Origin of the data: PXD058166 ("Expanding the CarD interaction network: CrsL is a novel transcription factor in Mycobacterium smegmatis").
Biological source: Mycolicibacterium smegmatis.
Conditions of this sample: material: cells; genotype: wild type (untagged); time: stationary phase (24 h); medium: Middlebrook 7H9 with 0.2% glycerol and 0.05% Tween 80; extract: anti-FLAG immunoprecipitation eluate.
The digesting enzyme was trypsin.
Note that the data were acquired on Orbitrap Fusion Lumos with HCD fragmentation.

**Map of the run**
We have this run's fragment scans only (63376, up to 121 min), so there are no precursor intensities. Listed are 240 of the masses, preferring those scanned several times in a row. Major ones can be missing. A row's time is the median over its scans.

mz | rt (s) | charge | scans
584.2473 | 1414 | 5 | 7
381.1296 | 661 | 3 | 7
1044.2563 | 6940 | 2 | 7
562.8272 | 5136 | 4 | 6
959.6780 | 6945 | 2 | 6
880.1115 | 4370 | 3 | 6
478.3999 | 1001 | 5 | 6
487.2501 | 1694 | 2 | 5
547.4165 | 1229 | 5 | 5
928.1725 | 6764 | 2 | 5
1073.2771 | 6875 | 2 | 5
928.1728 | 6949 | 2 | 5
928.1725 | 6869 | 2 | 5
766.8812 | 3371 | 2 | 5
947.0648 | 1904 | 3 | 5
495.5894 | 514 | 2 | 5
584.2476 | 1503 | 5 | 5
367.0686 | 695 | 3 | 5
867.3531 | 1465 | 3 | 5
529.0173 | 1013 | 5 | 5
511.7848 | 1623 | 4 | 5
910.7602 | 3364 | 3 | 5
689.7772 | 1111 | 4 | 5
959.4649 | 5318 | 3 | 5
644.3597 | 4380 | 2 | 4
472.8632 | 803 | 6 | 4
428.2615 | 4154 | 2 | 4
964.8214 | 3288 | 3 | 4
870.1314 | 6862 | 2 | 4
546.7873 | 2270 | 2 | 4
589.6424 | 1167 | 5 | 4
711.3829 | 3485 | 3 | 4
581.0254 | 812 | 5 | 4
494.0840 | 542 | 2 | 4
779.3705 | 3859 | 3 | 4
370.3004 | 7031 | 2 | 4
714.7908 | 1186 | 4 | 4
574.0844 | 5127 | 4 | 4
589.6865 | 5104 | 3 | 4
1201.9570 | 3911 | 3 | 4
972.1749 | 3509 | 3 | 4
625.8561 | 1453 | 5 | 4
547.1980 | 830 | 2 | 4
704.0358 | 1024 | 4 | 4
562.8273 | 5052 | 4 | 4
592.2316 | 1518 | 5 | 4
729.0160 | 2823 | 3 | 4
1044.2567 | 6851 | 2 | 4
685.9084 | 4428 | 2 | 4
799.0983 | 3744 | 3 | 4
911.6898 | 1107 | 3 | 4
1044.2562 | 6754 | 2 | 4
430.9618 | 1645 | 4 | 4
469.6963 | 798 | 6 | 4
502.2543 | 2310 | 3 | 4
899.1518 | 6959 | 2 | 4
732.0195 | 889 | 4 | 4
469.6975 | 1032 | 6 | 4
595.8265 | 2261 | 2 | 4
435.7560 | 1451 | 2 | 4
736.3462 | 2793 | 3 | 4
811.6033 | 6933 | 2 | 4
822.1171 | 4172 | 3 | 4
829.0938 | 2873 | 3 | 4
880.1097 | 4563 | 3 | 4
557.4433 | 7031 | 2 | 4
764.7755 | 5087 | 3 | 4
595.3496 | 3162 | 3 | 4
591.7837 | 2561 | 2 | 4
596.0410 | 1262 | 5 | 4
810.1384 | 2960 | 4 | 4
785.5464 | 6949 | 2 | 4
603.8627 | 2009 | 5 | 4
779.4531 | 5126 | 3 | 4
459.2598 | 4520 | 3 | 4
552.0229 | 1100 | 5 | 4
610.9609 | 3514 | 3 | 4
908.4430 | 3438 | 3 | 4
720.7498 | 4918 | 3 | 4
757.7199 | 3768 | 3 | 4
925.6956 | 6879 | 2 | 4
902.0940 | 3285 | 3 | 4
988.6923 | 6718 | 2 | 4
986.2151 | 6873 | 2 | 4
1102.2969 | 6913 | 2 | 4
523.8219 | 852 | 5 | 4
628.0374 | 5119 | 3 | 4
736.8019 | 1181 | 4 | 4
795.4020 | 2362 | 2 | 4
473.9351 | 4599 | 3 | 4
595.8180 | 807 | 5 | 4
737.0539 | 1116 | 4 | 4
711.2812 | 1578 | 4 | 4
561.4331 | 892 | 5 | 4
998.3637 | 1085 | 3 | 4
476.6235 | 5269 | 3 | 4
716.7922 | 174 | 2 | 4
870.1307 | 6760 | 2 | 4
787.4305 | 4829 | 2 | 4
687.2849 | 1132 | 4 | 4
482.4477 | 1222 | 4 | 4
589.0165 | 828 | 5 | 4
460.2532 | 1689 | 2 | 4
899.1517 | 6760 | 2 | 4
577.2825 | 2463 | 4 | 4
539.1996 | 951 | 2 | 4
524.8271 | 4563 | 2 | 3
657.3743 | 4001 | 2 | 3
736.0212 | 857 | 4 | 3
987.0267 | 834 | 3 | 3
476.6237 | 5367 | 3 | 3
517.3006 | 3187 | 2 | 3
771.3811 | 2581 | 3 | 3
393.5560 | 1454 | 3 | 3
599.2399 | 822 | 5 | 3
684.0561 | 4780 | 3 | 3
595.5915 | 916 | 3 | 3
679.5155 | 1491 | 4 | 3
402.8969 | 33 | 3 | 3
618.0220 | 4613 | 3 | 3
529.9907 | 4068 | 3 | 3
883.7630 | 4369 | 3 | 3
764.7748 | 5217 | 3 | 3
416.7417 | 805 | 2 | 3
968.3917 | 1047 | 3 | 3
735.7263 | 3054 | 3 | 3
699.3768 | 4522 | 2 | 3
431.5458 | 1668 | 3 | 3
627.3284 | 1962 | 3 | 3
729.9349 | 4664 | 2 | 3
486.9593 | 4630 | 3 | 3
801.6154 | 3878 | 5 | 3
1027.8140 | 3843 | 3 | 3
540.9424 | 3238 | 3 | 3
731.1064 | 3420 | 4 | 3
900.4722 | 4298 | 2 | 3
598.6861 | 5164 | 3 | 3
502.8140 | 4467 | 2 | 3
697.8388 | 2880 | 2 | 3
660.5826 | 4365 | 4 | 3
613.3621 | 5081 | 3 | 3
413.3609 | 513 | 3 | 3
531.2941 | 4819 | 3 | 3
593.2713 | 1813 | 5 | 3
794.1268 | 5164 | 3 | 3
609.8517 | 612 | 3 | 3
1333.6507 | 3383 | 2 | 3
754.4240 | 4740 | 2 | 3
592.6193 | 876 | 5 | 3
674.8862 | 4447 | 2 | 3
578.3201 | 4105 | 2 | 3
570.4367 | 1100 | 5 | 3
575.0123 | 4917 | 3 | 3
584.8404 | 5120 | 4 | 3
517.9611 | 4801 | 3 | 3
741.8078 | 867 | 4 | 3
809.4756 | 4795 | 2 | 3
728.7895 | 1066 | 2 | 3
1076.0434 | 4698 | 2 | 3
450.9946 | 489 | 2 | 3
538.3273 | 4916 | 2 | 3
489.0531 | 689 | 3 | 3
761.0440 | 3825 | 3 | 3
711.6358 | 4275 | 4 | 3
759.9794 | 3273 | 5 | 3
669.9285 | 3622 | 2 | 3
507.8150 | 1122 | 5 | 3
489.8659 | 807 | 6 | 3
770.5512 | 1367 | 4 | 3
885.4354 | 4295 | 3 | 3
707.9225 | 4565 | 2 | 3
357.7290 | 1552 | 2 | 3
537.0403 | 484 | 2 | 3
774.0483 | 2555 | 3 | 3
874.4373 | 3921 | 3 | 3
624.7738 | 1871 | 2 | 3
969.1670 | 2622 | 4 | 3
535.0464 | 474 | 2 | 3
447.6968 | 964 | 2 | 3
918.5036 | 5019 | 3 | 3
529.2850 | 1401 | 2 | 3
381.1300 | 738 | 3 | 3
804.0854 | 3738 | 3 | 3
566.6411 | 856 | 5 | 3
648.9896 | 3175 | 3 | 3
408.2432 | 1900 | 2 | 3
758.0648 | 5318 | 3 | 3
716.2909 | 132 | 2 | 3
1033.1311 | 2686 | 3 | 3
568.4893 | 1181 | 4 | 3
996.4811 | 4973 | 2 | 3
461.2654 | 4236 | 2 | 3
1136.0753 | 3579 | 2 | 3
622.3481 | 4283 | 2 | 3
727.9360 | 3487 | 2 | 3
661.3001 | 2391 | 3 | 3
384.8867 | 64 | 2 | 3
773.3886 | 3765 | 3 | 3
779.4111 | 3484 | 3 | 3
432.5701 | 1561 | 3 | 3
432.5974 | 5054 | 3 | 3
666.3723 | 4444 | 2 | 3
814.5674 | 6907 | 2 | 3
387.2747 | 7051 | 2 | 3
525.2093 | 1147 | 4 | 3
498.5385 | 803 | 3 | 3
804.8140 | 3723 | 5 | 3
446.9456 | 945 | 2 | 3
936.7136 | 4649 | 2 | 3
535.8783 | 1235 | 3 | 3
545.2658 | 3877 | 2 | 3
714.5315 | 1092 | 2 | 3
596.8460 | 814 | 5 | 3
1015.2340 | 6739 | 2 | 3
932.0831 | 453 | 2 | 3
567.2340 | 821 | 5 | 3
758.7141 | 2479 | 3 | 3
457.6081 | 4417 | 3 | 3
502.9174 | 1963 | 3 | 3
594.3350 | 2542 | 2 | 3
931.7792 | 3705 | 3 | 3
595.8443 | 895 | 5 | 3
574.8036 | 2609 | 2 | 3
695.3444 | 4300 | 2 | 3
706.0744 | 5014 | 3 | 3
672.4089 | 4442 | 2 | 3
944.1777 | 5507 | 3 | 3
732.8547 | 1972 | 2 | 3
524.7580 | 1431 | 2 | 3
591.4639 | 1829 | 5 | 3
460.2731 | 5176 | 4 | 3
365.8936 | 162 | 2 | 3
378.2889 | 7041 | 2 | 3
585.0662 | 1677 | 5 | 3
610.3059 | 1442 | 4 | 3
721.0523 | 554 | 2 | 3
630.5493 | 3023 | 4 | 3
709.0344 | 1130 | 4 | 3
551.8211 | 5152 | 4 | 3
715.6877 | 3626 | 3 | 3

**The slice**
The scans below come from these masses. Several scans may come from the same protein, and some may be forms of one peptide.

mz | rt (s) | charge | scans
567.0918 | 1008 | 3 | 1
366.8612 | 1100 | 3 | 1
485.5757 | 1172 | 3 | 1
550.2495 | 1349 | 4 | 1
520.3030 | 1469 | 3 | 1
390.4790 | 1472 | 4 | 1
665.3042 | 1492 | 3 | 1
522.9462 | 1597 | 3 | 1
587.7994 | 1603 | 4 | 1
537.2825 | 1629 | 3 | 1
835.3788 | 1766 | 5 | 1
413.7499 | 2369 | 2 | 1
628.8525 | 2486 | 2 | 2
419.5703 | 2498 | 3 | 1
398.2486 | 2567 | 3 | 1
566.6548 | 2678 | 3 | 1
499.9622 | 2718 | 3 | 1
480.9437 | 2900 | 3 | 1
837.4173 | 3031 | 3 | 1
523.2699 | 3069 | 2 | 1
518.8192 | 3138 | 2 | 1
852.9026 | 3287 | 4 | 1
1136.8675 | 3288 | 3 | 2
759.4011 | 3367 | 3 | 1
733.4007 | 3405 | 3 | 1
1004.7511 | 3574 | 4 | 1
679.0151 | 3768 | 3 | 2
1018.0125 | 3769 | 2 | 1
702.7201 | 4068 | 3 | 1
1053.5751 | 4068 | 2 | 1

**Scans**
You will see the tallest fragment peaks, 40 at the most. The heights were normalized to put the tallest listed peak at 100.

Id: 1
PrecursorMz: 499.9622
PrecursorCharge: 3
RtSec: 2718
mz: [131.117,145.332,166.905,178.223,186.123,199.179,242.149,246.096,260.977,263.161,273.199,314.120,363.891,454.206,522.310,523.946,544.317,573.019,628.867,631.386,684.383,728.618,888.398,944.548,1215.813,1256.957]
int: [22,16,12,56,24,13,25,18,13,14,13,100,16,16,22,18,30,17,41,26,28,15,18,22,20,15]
Likeliest peptide: LQNVVEALTNRLK
ID confidence: good
From: von Willebrand factor, type A (MSMEI_3556, I7GBT4)
Fragment ions: 631.39: y5 | 944.55: y8 | 522.31: y9(2+) | 628.87: y11(2+) | 242.15: b2 | 684.38: y12-NH3(2+)

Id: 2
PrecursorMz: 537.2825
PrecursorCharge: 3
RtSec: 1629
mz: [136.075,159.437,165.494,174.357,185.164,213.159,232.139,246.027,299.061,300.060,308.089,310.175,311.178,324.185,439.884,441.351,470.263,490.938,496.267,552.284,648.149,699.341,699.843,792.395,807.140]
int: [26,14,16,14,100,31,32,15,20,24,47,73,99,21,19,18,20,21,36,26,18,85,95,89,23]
Likeliest peptide: LVYNEAKANFVEGR
ID confidence: good
From: von Willebrand factor, type A (MSMEI_3556, I7GBT4)
Fragment ions: 232.14: y2 | 792.40: y7 | 496.27: y9(2+) | 699.34: y12(2+) | 213.16: b2 | 185.16: a2 | 136.08: imm(Y) | 699.84: y12(2+) iso1

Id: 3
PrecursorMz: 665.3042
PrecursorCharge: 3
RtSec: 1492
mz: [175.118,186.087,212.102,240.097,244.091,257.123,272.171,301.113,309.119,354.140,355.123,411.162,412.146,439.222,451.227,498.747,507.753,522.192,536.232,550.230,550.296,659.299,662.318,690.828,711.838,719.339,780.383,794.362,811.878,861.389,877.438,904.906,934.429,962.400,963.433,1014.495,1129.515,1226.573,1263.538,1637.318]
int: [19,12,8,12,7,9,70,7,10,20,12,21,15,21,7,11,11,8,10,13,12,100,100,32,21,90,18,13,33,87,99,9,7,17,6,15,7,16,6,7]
Likeliest peptide: QGADGQGGPPDHPTEVFER
ID confidence: firm
From: von Willebrand factor, type A (MSMEI_3556, I7GBT4)
Fragment ions: 175.12: y1 | 451.23: y3 | 550.30: y4 | 780.38: y6 | 877.44: y7 | 439.22: y7(2+) | 1014.50: y8 | 507.75: y8(2+) | 1129.52: y9 | 1226.57: y10 | 662.32: y11(2+) | 690.83: y12(2+) | 719.34: y13(2+) | 811.88: y15(2+) | 904.91: y17(2+) | 186.09: b2 | 257.12: b3 | 498.75: y8-H2O(2+) | 240.10: b3-NH3 | 354.14: b4-H2O | 355.12: b4-NH3 | 411.16: b5-H2O | 412.15: b5-NH3 | 962.40: b11-H2O | 550.23: b12-H2O(2+) | 659.30: parent-H2O(3+) | 212.10: internal GGP | 244.09: internal GAD | 301.11: internal DGQ

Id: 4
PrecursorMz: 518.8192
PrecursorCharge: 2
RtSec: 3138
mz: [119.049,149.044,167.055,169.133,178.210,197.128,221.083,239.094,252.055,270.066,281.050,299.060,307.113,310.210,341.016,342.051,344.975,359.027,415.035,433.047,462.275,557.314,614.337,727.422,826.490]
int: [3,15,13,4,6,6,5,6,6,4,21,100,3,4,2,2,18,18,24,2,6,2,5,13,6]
Likeliest peptide: LPVLGPWVR
ID confidence: good
From: Conserved hypothetical hydrolase (MSMEI_0778, I7FED7)
Fragment ions: 557.31: y4 | 614.34: y5 | 727.42: y6 | 826.49: y7 | 462.28: y8(2+) | 310.21: b3

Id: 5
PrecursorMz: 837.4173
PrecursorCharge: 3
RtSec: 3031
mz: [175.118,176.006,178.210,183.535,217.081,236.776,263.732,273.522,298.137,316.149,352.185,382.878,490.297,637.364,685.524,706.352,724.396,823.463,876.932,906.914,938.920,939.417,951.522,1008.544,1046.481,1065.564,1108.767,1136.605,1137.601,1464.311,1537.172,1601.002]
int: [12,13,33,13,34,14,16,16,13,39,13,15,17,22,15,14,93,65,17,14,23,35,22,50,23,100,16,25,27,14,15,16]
Likeliest peptide: SEVLNSTLEDQSAAGGGAVSFTTLR
ID confidence: good
From: von Willebrand factor, type A (MSMEI_3556, I7GBT4)
Fragment ions: 175.12: y1 | 490.30: y4 | 637.36: y5 | 724.40: y6 | 823.46: y7 | 951.52: y9 | 1008.54: y10 | 1065.56: y11 | 1136.61: y12 | 217.08: b2 | 316.15: b3 | 298.14: b3-H2O | 1137.60: y12 iso1

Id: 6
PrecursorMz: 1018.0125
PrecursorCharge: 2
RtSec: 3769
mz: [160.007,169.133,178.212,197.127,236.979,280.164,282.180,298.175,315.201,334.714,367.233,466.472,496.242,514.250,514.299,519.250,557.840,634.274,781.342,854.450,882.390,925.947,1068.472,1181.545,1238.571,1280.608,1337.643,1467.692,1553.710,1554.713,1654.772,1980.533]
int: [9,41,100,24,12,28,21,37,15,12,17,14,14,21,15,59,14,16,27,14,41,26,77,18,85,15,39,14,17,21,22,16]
Likeliest peptide: ALPVTSEVGLWTFDGTEGR
ID confidence: firm
From: von Willebrand factor, type A (MSMEI_3556, I7GBT4)
Fragment ions: 519.25: y5 | 634.27: y6 | 781.34: y7 | 882.39: y8 | 1068.47: y9 | 1181.55: y10 | 1238.57: y11 | 1337.64: y12 | 1553.71: y14 | 1654.77: y15 | 925.95: y17(2+) | 282.18: b3 | 854.45: b9 | 169.13: internal PV-CO | 197.13: internal PV | 280.16: internal PVT-H2O | 298.18: internal PVT | 514.25: internal PVTSE | 1554.71: y14 iso1

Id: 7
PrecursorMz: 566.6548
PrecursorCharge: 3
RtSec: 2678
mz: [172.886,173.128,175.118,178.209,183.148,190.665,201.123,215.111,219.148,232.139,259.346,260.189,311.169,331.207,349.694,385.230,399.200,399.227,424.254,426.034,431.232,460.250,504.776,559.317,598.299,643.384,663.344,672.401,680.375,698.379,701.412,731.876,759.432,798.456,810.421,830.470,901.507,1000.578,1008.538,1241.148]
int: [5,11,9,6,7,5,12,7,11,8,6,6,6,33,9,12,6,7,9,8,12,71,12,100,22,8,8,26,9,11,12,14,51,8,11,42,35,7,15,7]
Likeliest peptide: EKALQQVAASLVEVGR
ID confidence: firm
From: Conserved hypothetical hydrolase (MSMEI_0778, I7FED7)
Fragment ions: 175.12: y1 | 232.14: y2 | 331.21: y3 | 460.25: y4 | 559.32: y5 | 672.40: y6 | 759.43: y7 | 830.47: y8 | 901.51: y9 | 1000.58: y10 | 698.38: b6 | 349.69: b6(2+) | 399.23: b7(2+) | 215.11: y2-NH3 | 311.17: b3-H2O | 424.25: b4-H2O | 680.38: b6-H2O | 1008.54: b10-H2O | 504.78: b10-H2O(2+) | 173.13: internal SL-CO | 201.12: internal SL

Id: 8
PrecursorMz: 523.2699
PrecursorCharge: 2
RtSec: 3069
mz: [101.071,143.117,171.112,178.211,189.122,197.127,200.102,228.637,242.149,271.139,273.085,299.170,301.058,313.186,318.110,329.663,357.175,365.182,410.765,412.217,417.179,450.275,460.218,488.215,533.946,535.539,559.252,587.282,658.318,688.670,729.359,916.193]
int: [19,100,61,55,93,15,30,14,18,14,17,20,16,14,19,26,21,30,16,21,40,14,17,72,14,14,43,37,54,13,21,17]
Likeliest peptide: AVADMVAAQLG
ID confidence: firm
From: Conserved hypothetical hydrolase (MSMEI_0778, I7FED7)
Fragment ions: 189.12: y2 | 171.11: b2 | 242.15: b3 | 357.18: b4 | 488.22: b5 | 587.28: b6 | 658.32: b7 | 729.36: b8 | 299.17: y3-H2O | 143.12: a2 | 460.22: a5 | 200.10: internal AQ | 271.14: internal AAQ | 313.19: internal AQL | 318.11: internal ADM | 417.18: internal VADM | 101.07: imm(Q)

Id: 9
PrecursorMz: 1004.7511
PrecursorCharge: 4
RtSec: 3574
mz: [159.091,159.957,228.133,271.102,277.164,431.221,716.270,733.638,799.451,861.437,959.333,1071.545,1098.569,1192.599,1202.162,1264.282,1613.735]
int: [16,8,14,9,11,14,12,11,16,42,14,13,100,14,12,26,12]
Likeliest peptide: VQSAESDRVVSGFANSWPSELGDRPALWIPSSSIGSAR
ID confidence: tentative
From: von Willebrand factor, type A (MSMEI_3556, I7GBT4), if the peptide is right
Fragment ions: 861.44: y9 | 431.22: y9(2+) | 1098.57: y21(2+) | 228.13: b2 | 1071.55: b10 | 159.09: imm(W)

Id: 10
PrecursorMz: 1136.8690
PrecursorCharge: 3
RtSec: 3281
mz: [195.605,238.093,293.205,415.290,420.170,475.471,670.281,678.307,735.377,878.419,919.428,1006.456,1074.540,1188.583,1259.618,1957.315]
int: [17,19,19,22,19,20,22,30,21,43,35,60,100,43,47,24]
Likeliest peptide: AGFRAEDATSPDSDVTDFGPIANPVSIADESTR
ID confidence: good
From: von Willebrand factor, type A (MSMEI_3556, I7GBT4)
Fragment ions: 678.31: y6 | 878.42: y8 | 1074.54: y10 | 1188.58: y11 | 1259.62: y12 | 735.38: y14(2+) | 919.43: b9 | 1006.46: b10

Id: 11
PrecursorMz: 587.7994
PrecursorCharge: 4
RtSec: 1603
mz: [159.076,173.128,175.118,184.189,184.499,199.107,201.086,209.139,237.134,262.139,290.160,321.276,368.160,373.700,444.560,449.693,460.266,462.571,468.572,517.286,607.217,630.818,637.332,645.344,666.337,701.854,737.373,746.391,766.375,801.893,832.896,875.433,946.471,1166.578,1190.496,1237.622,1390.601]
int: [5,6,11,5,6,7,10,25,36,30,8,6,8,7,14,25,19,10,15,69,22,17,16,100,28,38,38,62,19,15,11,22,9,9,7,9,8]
Likeliest peptide: HVADTLEKHTGAAAAETGAGWVR
ID confidence: firm
From: Conserved hypothetical hydrolase (MSMEI_0778, I7FED7)
Fragment ions: 175.12: y1 | 460.27: y3 | 517.29: y4 | 645.34: y6 | 746.39: y7 | 373.70: y7(2+) | 875.43: y8 | 946.47: y9 | 237.13: b2 | 637.33: b6 | 766.38: b7 | 630.82: b12(2+) | 666.34: b13(2+) | 444.56: b13(3+) | 701.85: b14(2+) | 737.37: b15(2+) | 801.89: b16(2+) | 290.16: b3-H2O | 209.14: a2 | 159.08: internal TG | 201.09: internal AE

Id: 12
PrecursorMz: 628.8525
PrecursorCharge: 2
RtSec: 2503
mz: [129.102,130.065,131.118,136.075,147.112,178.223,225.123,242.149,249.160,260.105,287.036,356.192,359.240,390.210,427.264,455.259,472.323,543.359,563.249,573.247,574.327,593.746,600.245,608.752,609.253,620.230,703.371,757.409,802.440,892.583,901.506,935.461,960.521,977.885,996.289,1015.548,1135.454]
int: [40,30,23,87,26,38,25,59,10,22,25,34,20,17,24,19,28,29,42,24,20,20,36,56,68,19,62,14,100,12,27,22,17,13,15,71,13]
Compared with scan 1, this peptide measures about 241.17 Da lighter. Recurring here: scan 1's b2. Moved by the same mass: that scan's y5 to 390.21 (y3 here), y8 to 703.37 (y6 here).
Likeliest peptide: LQNVVEALTNR
ID confidence: firm
From: von Willebrand factor, type A (MSMEI_3556, I7GBT4)
Fragment ions: 390.21: y3 | 574.33: y5 | 703.37: y6 | 802.44: y7 | 901.51: y8 | 1015.55: y9 | 242.15: b2 | 356.19: b3 | 455.26: b4 | 225.12: b2-NH3 | 427.26: a4
Likely also present: ALKIDSEYNGYSAIAIR, charge 3, m/z 628.67; its peaks: 359.24: y3 | 472.32: y4 | 543.36: y5 | 757.41: b7

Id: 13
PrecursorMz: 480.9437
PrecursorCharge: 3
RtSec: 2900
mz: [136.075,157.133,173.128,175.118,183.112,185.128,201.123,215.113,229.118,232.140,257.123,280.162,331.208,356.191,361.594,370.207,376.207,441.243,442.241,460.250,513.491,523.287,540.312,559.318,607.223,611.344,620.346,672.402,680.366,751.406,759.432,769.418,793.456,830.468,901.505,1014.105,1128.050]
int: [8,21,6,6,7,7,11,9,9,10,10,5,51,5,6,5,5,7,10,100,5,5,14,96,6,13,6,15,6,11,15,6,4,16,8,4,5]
Against scan 7, the neutral mass is about 257.13 Da lighter. Recurring here: scan 7's y2, y3, y4, y5, y6, y7, y8 and y9. Moved by the same mass: scan 7's b6 to 441.24 (b4 here).
Likeliest peptide: ALQQVAASLVEVGR
ID confidence: firm
From: Conserved hypothetical hydrolase (MSMEI_0778, I7FED7)
Fragment ions: 175.12: y1 | 232.14: y2 | 331.21: y3 | 460.25: y4 | 559.32: y5 | 280.16: y5(2+) | 672.40: y6 | 759.43: y7 | 830.47: y8 | 901.51: y9 | 185.13: b2 | 441.24: b4 | 540.31: b5 | 611.34: b6 | 769.42: b8 | 215.11: y2-NH3 | 442.24: y4-H2O | 523.29: b5-NH3 | 751.41: b8-H2O | 157.13: a2 | 173.13: internal SL-CO | 183.11: internal SL-H2O | 201.12: internal SL | 229.12: internal VE | 257.12: internal QQ | 356.19: internal QQV | 370.21: internal LQQ

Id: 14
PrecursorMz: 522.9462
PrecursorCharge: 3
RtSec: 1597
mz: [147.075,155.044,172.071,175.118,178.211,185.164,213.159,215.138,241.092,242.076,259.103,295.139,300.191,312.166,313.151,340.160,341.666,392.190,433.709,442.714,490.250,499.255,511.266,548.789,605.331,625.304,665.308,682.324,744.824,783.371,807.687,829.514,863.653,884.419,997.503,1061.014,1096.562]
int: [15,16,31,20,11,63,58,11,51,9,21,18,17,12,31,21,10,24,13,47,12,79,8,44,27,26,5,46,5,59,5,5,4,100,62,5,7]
Likeliest peptide: GNSVLVITTGPHTDR
ID confidence: firm
From: von Willebrand factor, type A (MSMEI_3556, I7GBT4)
Fragment ions: 175.12: y1 | 625.30: y5 | 682.32: y6 | 341.67: y6(2+) | 783.37: y7 | 392.19: y7(2+) | 884.42: y8 | 442.71: y8(2+) | 997.50: y9 | 499.26: y9(2+) | 1096.56: y10 | 548.79: y10(2+) | 605.33: y11(2+) | 172.07: b2 | 259.10: b3 | 433.71: y8-H2O(2+) | 490.25: y9-H2O(2+) | 155.04: b2-NH3 | 241.09: b3-H2O | 242.08: b3-NH3 | 340.16: b4-H2O | 185.16: internal VL-CO | 213.16: internal VL | 215.14: internal IT | 300.19: internal SVL

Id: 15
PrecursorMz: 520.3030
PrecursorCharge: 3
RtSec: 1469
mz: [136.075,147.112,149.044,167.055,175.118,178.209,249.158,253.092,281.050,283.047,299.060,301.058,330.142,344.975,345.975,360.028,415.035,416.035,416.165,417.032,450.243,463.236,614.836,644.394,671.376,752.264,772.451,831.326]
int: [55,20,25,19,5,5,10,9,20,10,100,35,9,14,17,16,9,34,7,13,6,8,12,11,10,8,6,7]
Likeliest peptide: YLRKPEQLAELAK
ID confidence: good
From: von Willebrand factor, type A (MSMEI_3556, I7GBT4)
Fragment ions: 147.11: y1 | 644.39: y6 | 772.45: y7 | 614.84: b10(2+) | 671.38: b11(2+) | 249.16: a2 | 136.08: imm(Y)

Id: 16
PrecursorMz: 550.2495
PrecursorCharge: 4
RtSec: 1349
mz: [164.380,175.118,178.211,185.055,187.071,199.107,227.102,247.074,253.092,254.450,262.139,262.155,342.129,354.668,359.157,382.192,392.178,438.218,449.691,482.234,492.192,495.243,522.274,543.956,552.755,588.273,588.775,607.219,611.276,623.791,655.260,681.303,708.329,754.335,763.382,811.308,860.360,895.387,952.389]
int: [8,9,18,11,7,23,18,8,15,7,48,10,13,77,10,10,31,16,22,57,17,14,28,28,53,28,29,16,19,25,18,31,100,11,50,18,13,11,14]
Likeliest peptide: GRHSIPDPEDAADEPESGYR
ID confidence: firm
From: von Willebrand factor, type A (MSMEI_3556, I7GBT4)
Fragment ions: 175.12: y1 | 482.23: y4 | 611.28: y5 | 708.33: y6 | 354.67: y6(2+) | 952.39: y8 | 438.22: b4 | 763.38: b7 | 382.19: b7(2+) | 495.24: b9(2+) | 552.76: b10(2+) | 588.27: b11(2+) | 623.79: b12(2+) | 681.30: b13(2+) | 187.07: internal DA | 199.11: internal PE-CO | 227.10: internal PE | 342.13: internal DPE | 588.78: b11(2+) iso1

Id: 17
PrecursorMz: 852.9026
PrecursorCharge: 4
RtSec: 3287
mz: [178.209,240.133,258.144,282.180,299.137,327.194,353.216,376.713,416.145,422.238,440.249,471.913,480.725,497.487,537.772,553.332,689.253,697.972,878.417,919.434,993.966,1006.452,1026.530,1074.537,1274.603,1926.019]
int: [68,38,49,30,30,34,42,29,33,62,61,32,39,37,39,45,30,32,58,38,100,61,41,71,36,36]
The same neutral mass as scan 10, at another charge and at about the same time. Recurring here: that scan's b10, y8 and y10.
Likeliest peptide: AGFRAEDATSPDSDVTDFGPIANPVSIADESTR
ID confidence: tentative
From: von Willebrand factor, type A (MSMEI_3556, I7GBT4), if the peptide is right
Fragment ions: 878.42: y8 | 1074.54: y10 | 537.77: y10(2+) | 1006.45: b10 | 282.18: internal PIA

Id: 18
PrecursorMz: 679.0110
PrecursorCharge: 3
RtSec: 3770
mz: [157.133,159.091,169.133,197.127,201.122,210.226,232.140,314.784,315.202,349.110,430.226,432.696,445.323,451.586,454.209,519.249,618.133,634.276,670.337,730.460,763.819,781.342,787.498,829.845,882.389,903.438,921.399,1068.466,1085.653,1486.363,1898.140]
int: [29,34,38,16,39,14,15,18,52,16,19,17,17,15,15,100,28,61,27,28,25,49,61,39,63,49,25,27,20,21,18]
Same neutral mass as scan 6, in a different charge state and at about the same time. Shared peaks include that scan's y5, y6, y7, y8 and y9.
Likeliest peptide: ALPVTSEVGLWTFDGTEGR
ID confidence: good
From: von Willebrand factor, type A (MSMEI_3556, I7GBT4)
Fragment ions: 232.14: y2 | 519.25: y5 | 634.28: y6 | 781.34: y7 | 882.39: y8 | 1068.47: y9 | 432.70: y8-H2O(2+) | 157.13: a2 | 159.09: imm(W)

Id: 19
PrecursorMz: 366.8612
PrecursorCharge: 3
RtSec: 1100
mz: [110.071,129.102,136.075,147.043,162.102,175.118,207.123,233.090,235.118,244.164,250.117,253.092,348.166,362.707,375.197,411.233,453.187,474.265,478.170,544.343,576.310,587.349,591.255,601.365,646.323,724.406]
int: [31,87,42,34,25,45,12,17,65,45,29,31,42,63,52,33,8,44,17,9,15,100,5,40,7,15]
Likeliest peptide: NYPHLVAER
ID confidence: firm
From: Conserved hypothetical hydrolase (MSMEI_0778, I7FED7)
Fragment ions: 175.12: y1 | 375.20: y3 | 474.27: y4 | 587.35: y5 | 724.41: y6 | 362.71: y6(2+) | 411.23: y7(2+) | 250.12: a2 | 207.12: internal PH-CO | 235.12: internal PH | 110.07: imm(H) | 136.08: imm(Y)

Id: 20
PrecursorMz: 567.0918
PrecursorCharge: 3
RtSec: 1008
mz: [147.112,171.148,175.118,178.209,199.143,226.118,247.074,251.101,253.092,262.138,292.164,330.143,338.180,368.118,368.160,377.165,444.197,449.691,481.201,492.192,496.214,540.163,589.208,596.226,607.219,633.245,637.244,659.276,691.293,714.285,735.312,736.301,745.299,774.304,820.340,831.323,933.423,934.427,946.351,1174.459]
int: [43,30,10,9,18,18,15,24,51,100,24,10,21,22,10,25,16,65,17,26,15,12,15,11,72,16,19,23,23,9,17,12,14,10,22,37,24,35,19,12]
Likeliest peptide: no peptide assigned

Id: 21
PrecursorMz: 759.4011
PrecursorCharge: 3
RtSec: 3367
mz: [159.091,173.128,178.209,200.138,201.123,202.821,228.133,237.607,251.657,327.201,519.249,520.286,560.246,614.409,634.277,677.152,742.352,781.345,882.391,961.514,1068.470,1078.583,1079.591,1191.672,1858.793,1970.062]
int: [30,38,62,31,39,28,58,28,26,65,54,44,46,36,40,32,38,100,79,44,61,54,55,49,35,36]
Relative to scan 18, the neutral mass is about 241.17 Da heavier. Shared peaks include scan 18's y5, y6, y7, y8 and y9.
Likeliest peptide: LKALPVTSEVGLWTFDGTEGR
ID confidence: good
From: von Willebrand factor, type A (MSMEI_3556, I7GBT4)
Fragment ions: 519.25: y5 | 634.28: y6 | 781.35: y7 | 882.39: y8 | 1068.47: y9 | 159.09: imm(W)
Likely also present: NLVLGTSVLTPTFR, charge 2, m/z 759.44; its peaks: 228.13: b2 | 327.20: b3 | 520.29: y4 | 1078.58: y10 | 1191.67: y11

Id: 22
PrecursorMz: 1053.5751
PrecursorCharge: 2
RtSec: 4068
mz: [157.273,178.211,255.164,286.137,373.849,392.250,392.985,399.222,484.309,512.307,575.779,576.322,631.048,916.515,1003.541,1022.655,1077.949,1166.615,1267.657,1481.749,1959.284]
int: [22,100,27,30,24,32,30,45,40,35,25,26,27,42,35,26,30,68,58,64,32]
Likeliest peptide: LGLDLIDVTYSGATTAQVLR
ID confidence: good
From: Conserved hypothetical hydrolase (MSMEI_0778, I7FED7)
Fragment ions: 916.52: y9 | 1003.54: y10 | 1166.62: y11 | 1267.66: y12 | 1481.75: y14 | 399.22: b4 | 512.31: b5 | 484.31: a5 | 286.14: internal GLD

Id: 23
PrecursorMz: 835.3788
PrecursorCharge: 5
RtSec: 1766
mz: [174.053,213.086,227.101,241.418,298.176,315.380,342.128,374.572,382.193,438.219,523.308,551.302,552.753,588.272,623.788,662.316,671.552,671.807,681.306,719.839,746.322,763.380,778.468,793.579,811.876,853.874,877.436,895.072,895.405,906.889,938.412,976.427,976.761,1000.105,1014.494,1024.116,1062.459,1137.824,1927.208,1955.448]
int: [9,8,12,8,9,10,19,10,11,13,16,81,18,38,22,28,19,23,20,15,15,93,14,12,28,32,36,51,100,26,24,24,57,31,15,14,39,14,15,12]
Against scan 16, the neutral mass is about 1974.89 Da heavier. The peaks in common include scan 16's b4, b7, b7(2+), b10(2+), b11(2+), b12(2+) and b13(2+).
Likeliest peptide: GRHSIPDPEDAADEPESGYRQGADGQGGPPDHPTEVFER
ID confidence: good
From: von Willebrand factor, type A (MSMEI_3556, I7GBT4)
Fragment ions: 877.44: y7 | 1014.49: y8 | 662.32: y11(2+) | 811.88: y15(2+) | 895.07: y25(3+) | 976.43: y27(3+) | 1000.11: y28(3+) | 438.22: b4 | 551.30: b5 | 763.38: b7 | 382.19: b7(2+) | 552.75: b10(2+) | 588.27: b11(2+) | 623.79: b12(2+) | 681.31: b13(2+) | 523.31: a5 | 213.09: internal PD | 227.10: internal PE | 298.18: internal SIP | 342.13: internal DPE | 895.41: y25(3+) iso1 | 976.76: y27(3+) iso1

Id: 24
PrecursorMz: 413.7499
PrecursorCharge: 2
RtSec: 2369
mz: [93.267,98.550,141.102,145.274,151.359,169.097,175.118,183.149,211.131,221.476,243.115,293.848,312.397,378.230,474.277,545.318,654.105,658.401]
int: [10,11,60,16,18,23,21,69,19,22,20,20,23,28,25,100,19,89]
Likeliest peptide: APIALWR
ID confidence: good
From: Transporter, major facilitator family protein (MSMEG_6922, A0R7H9)
Fragment ions: 175.12: y1 | 474.28: y3 | 545.32: y4 | 658.40: y5 | 378.23: y6(2+) | 169.10: b2 | 141.10: a2

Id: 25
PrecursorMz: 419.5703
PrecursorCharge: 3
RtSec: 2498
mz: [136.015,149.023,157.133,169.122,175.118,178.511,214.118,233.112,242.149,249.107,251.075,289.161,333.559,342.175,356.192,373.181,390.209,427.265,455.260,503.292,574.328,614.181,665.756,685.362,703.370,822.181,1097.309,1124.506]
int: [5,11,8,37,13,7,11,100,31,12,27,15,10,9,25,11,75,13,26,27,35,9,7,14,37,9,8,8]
The same neutral mass as scan 12, at another charge and at about the same time. Recurring here: that scan's b2, b3, b4, y3, y5 and y6.
Likeliest peptide: LQNVVEALTNR
ID confidence: firm
From: von Willebrand factor, type A (MSMEI_3556, I7GBT4)
Fragment ions: 175.12: y1 | 289.16: y2 | 390.21: y3 | 503.29: y4 | 574.33: y5 | 703.37: y6 | 242.15: b2 | 356.19: b3 | 455.26: b4 | 373.18: y3-NH3 | 685.36: y6-H2O | 427.27: a4 | 214.12: internal NV | 342.18: internal QNV

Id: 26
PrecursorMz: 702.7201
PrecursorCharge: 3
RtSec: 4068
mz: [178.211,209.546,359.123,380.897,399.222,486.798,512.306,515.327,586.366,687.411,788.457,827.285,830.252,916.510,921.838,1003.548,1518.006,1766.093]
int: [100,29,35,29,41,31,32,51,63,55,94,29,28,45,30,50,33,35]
The same neutral mass as scan 22, in a different charge state and at about the same time. The peaks in common include that scan's b4, b5, y9 and y10.
Likeliest peptide: LGLDLIDVTYSGATTAQVLR
ID confidence: good
From: Conserved hypothetical hydrolase (MSMEI_0778, I7FED7)
Fragment ions: 515.33: y4 | 586.37: y5 | 687.41: y6 | 788.46: y7 | 916.51: y9 | 1003.55: y10 | 399.22: b4 | 512.31: b5

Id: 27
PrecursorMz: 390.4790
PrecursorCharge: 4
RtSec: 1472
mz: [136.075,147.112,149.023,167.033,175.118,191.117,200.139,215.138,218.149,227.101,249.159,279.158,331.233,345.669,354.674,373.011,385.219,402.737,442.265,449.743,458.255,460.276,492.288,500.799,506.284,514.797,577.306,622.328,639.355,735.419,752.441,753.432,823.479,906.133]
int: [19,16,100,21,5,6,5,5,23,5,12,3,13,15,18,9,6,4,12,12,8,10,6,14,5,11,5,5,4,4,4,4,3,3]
Likeliest peptide: YLRKPEQLAELAK
ID confidence: firm
From: von Willebrand factor, type A (MSMEI_3556, I7GBT4)
Fragment ions: 147.11: y1 | 218.15: y2 | 331.23: y3 | 460.28: y4 | 458.26: b7(2+) | 514.80: b8(2+) | 200.14: y2-H2O | 442.27: y4-H2O | 385.22: b6-H2O(2+) | 449.74: b7-NH3(2+) | 506.28: b8-NH3(2+) | 249.16: a2 | 136.08: imm(Y)

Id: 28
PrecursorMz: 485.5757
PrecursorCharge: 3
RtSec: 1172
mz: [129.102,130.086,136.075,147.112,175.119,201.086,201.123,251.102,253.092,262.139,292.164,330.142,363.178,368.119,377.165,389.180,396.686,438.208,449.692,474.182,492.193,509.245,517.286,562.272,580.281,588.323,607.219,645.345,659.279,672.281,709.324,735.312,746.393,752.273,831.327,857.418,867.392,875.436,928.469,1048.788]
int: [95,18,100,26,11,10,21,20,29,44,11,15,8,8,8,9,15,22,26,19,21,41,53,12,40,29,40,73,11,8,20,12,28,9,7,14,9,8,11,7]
Against scan 11, this peptide measures about 893.46 Da lighter. The peaks in common include that scan's y1, y4, y6, y7 and y8.
Likeliest peptide: HTGAAAAETGAGWVR
ID confidence: firm
From: Conserved hypothetical hydrolase (MSMEI_0778, I7FED7)
Fragment ions: 175.12: y1 | 517.29: y4 | 588.32: y5 | 645.35: y6 | 746.39: y7 | 875.44: y8 | 438.21: b5 | 509.25: b6 | 580.28: b7 | 709.32: b8 | 867.39: b10 | 857.42: y8-H2O | 928.47: y9-H2O | 562.27: b7-H2O | 396.69: b9-H2O(2+)

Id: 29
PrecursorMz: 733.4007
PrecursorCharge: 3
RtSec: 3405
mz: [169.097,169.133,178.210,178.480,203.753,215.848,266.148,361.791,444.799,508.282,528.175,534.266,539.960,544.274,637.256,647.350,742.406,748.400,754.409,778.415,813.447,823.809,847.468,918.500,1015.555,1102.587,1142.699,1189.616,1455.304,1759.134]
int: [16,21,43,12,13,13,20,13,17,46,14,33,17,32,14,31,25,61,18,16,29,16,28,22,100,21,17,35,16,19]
Likeliest peptide: VTLANATAAPVSSPAVTIMLDR
ID confidence: good
From: von Willebrand factor, type A (MSMEI_3556, I7GBT4)
Fragment ions: 534.27: y4 | 647.35: y5 | 748.40: y6 | 847.47: y7 | 918.50: y8 | 1015.56: y9 | 508.28: y9(2+) | 1102.59: y10 | 1189.62: y11 | 742.41: b8 | 813.45: b9 | 169.10: internal AP

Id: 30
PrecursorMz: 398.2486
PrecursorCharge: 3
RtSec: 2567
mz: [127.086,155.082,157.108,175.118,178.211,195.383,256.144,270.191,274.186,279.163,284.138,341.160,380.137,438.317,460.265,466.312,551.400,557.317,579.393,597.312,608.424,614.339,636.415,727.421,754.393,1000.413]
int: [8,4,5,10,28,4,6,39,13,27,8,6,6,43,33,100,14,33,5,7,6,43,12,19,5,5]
Relative to scan 4, this peptide measures about 156.10 Da heavier. The peaks in common include scan 4's y4, y5 and y6. Shifted by that mass: scan 4's b3 to 466.31 (b4 here).
Likeliest peptide: RLPVLGPWVR
ID confidence: firm
From: Conserved hypothetical hydrolase (MSMEI_0778, I7FED7)
Fragment ions: 175.12: y1 | 274.19: y2 | 460.27: y3 | 557.32: y4 | 279.16: y4(2+) | 614.34: y5 | 727.42: y6 | 270.19: b2 | 466.31: b4 | 579.39: b5 | 636.42: b6 | 157.11: y1-H2O | 597.31: y5-NH3 | 127.09: b2-NH3(2+) | 438.32: a4 | 551.40: a5 | 608.42: a6 | 155.08: internal GP | 256.14: internal PW-CO | 284.14: internal PW | 341.16: internal GPW

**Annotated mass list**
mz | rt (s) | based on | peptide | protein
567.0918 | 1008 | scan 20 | not assigned | -
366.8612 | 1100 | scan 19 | NYPHLVAER | Conserved hypothetical hydrolase (I7FED7)
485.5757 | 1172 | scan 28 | HTGAAAAETGAGWVR | Conserved hypothetical hydrolase (I7FED7)
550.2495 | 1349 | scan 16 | GRHSIPDPEDAADEPESGYR | von Willebrand factor, type A (I7GBT4)
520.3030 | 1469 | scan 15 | YLRKPEQLAELAK | von Willebrand factor, type A (I7GBT4)
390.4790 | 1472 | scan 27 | YLRKPEQLAELAK | von Willebrand factor, type A (I7GBT4)
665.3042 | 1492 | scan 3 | QGADGQGGPPDHPTEVFER | von Willebrand factor, type A (I7GBT4)
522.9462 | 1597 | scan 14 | GNSVLVITTGPHTDR | von Willebrand factor, type A (I7GBT4)
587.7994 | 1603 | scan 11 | HVADTLEKHTGAAAAETGAGWVR | Conserved hypothetical hydrolase (I7FED7)
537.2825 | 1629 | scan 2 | LVYNEAKANFVEGR | von Willebrand factor, type A (I7GBT4)
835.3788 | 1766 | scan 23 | GRHSIPDPEDAADEPESGYRQGADGQGGPPDHPTEVFER | von Willebrand factor, type A (I7GBT4)
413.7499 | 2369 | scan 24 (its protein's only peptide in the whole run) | APIALWR | Transporter, major facilitator family protein (A0R7H9) (rests on one peptide)
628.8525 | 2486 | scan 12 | LQNVVEALTNR | von Willebrand factor, type A (I7GBT4)
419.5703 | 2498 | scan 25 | LQNVVEALTNR | von Willebrand factor, type A (I7GBT4)
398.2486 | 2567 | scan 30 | RLPVLGPWVR | Conserved hypothetical hydrolase (I7FED7)
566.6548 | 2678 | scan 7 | EKALQQVAASLVEVGR | Conserved hypothetical hydrolase (I7FED7)
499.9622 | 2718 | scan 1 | LQNVVEALTNRLK | von Willebrand factor, type A (I7GBT4)
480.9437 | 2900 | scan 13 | ALQQVAASLVEVGR | Conserved hypothetical hydrolase (I7FED7)
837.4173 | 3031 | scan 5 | SEVLNSTLEDQSAAGGGAVSFTTLR | von Willebrand factor, type A (I7GBT4)
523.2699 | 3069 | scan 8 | AVADMVAAQLG | Conserved hypothetical hydrolase (I7FED7)
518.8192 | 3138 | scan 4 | LPVLGPWVR | Conserved hypothetical hydrolase (I7FED7)
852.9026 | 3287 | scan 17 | AGFRAEDATSPDSDVTDFGPIANPVSIADESTR (uncertain) | von Willebrand factor, type A (I7GBT4), if the peptide is right
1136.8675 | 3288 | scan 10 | AGFRAEDATSPDSDVTDFGPIANPVSIADESTR | von Willebrand factor, type A (I7GBT4)
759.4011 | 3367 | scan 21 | LKALPVTSEVGLWTFDGTEGR | von Willebrand factor, type A (I7GBT4)
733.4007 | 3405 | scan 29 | VTLANATAAPVSSPAVTIMLDR | von Willebrand factor, type A (I7GBT4)
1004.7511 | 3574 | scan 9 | VQSAESDRVVSGFANSWPSELGDRPALWIPSSSIGSAR (uncertain) | von Willebrand factor, type A (I7GBT4), if the peptide is right
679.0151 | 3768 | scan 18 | ALPVTSEVGLWTFDGTEGR | von Willebrand factor, type A (I7GBT4)
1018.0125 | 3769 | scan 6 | ALPVTSEVGLWTFDGTEGR | von Willebrand factor, type A (I7GBT4)
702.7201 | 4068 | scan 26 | LGLDLIDVTYSGATTAQVLR | Conserved hypothetical hydrolase (I7FED7)
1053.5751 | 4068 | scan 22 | LGLDLIDVTYSGATTAQVLR | Conserved hypothetical hydrolase (I7FED7)

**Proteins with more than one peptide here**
- Scans 1, 2, 3, 5, 6, 10, 12, 14, 15, 16, 18, 21, 23, 25, 27 and 29: 13 peptides of von Willebrand factor, type A (MSMEI_3556, I7GBT4). These scans cover residues 2-40, 513-580, 592-623 and 641-694 of its 762 residues. Scans 9 and 17 may belong here too.
- Scans 4, 7, 8, 11, 13, 19, 22, 26, 28 and 30: 9 peptides of Conserved hypothetical hydrolase (MSMEI_0778, I7FED7). These scans cover residues 38-66, 112-121, 130-145, 185-207 and 247-257 of its 257 residues.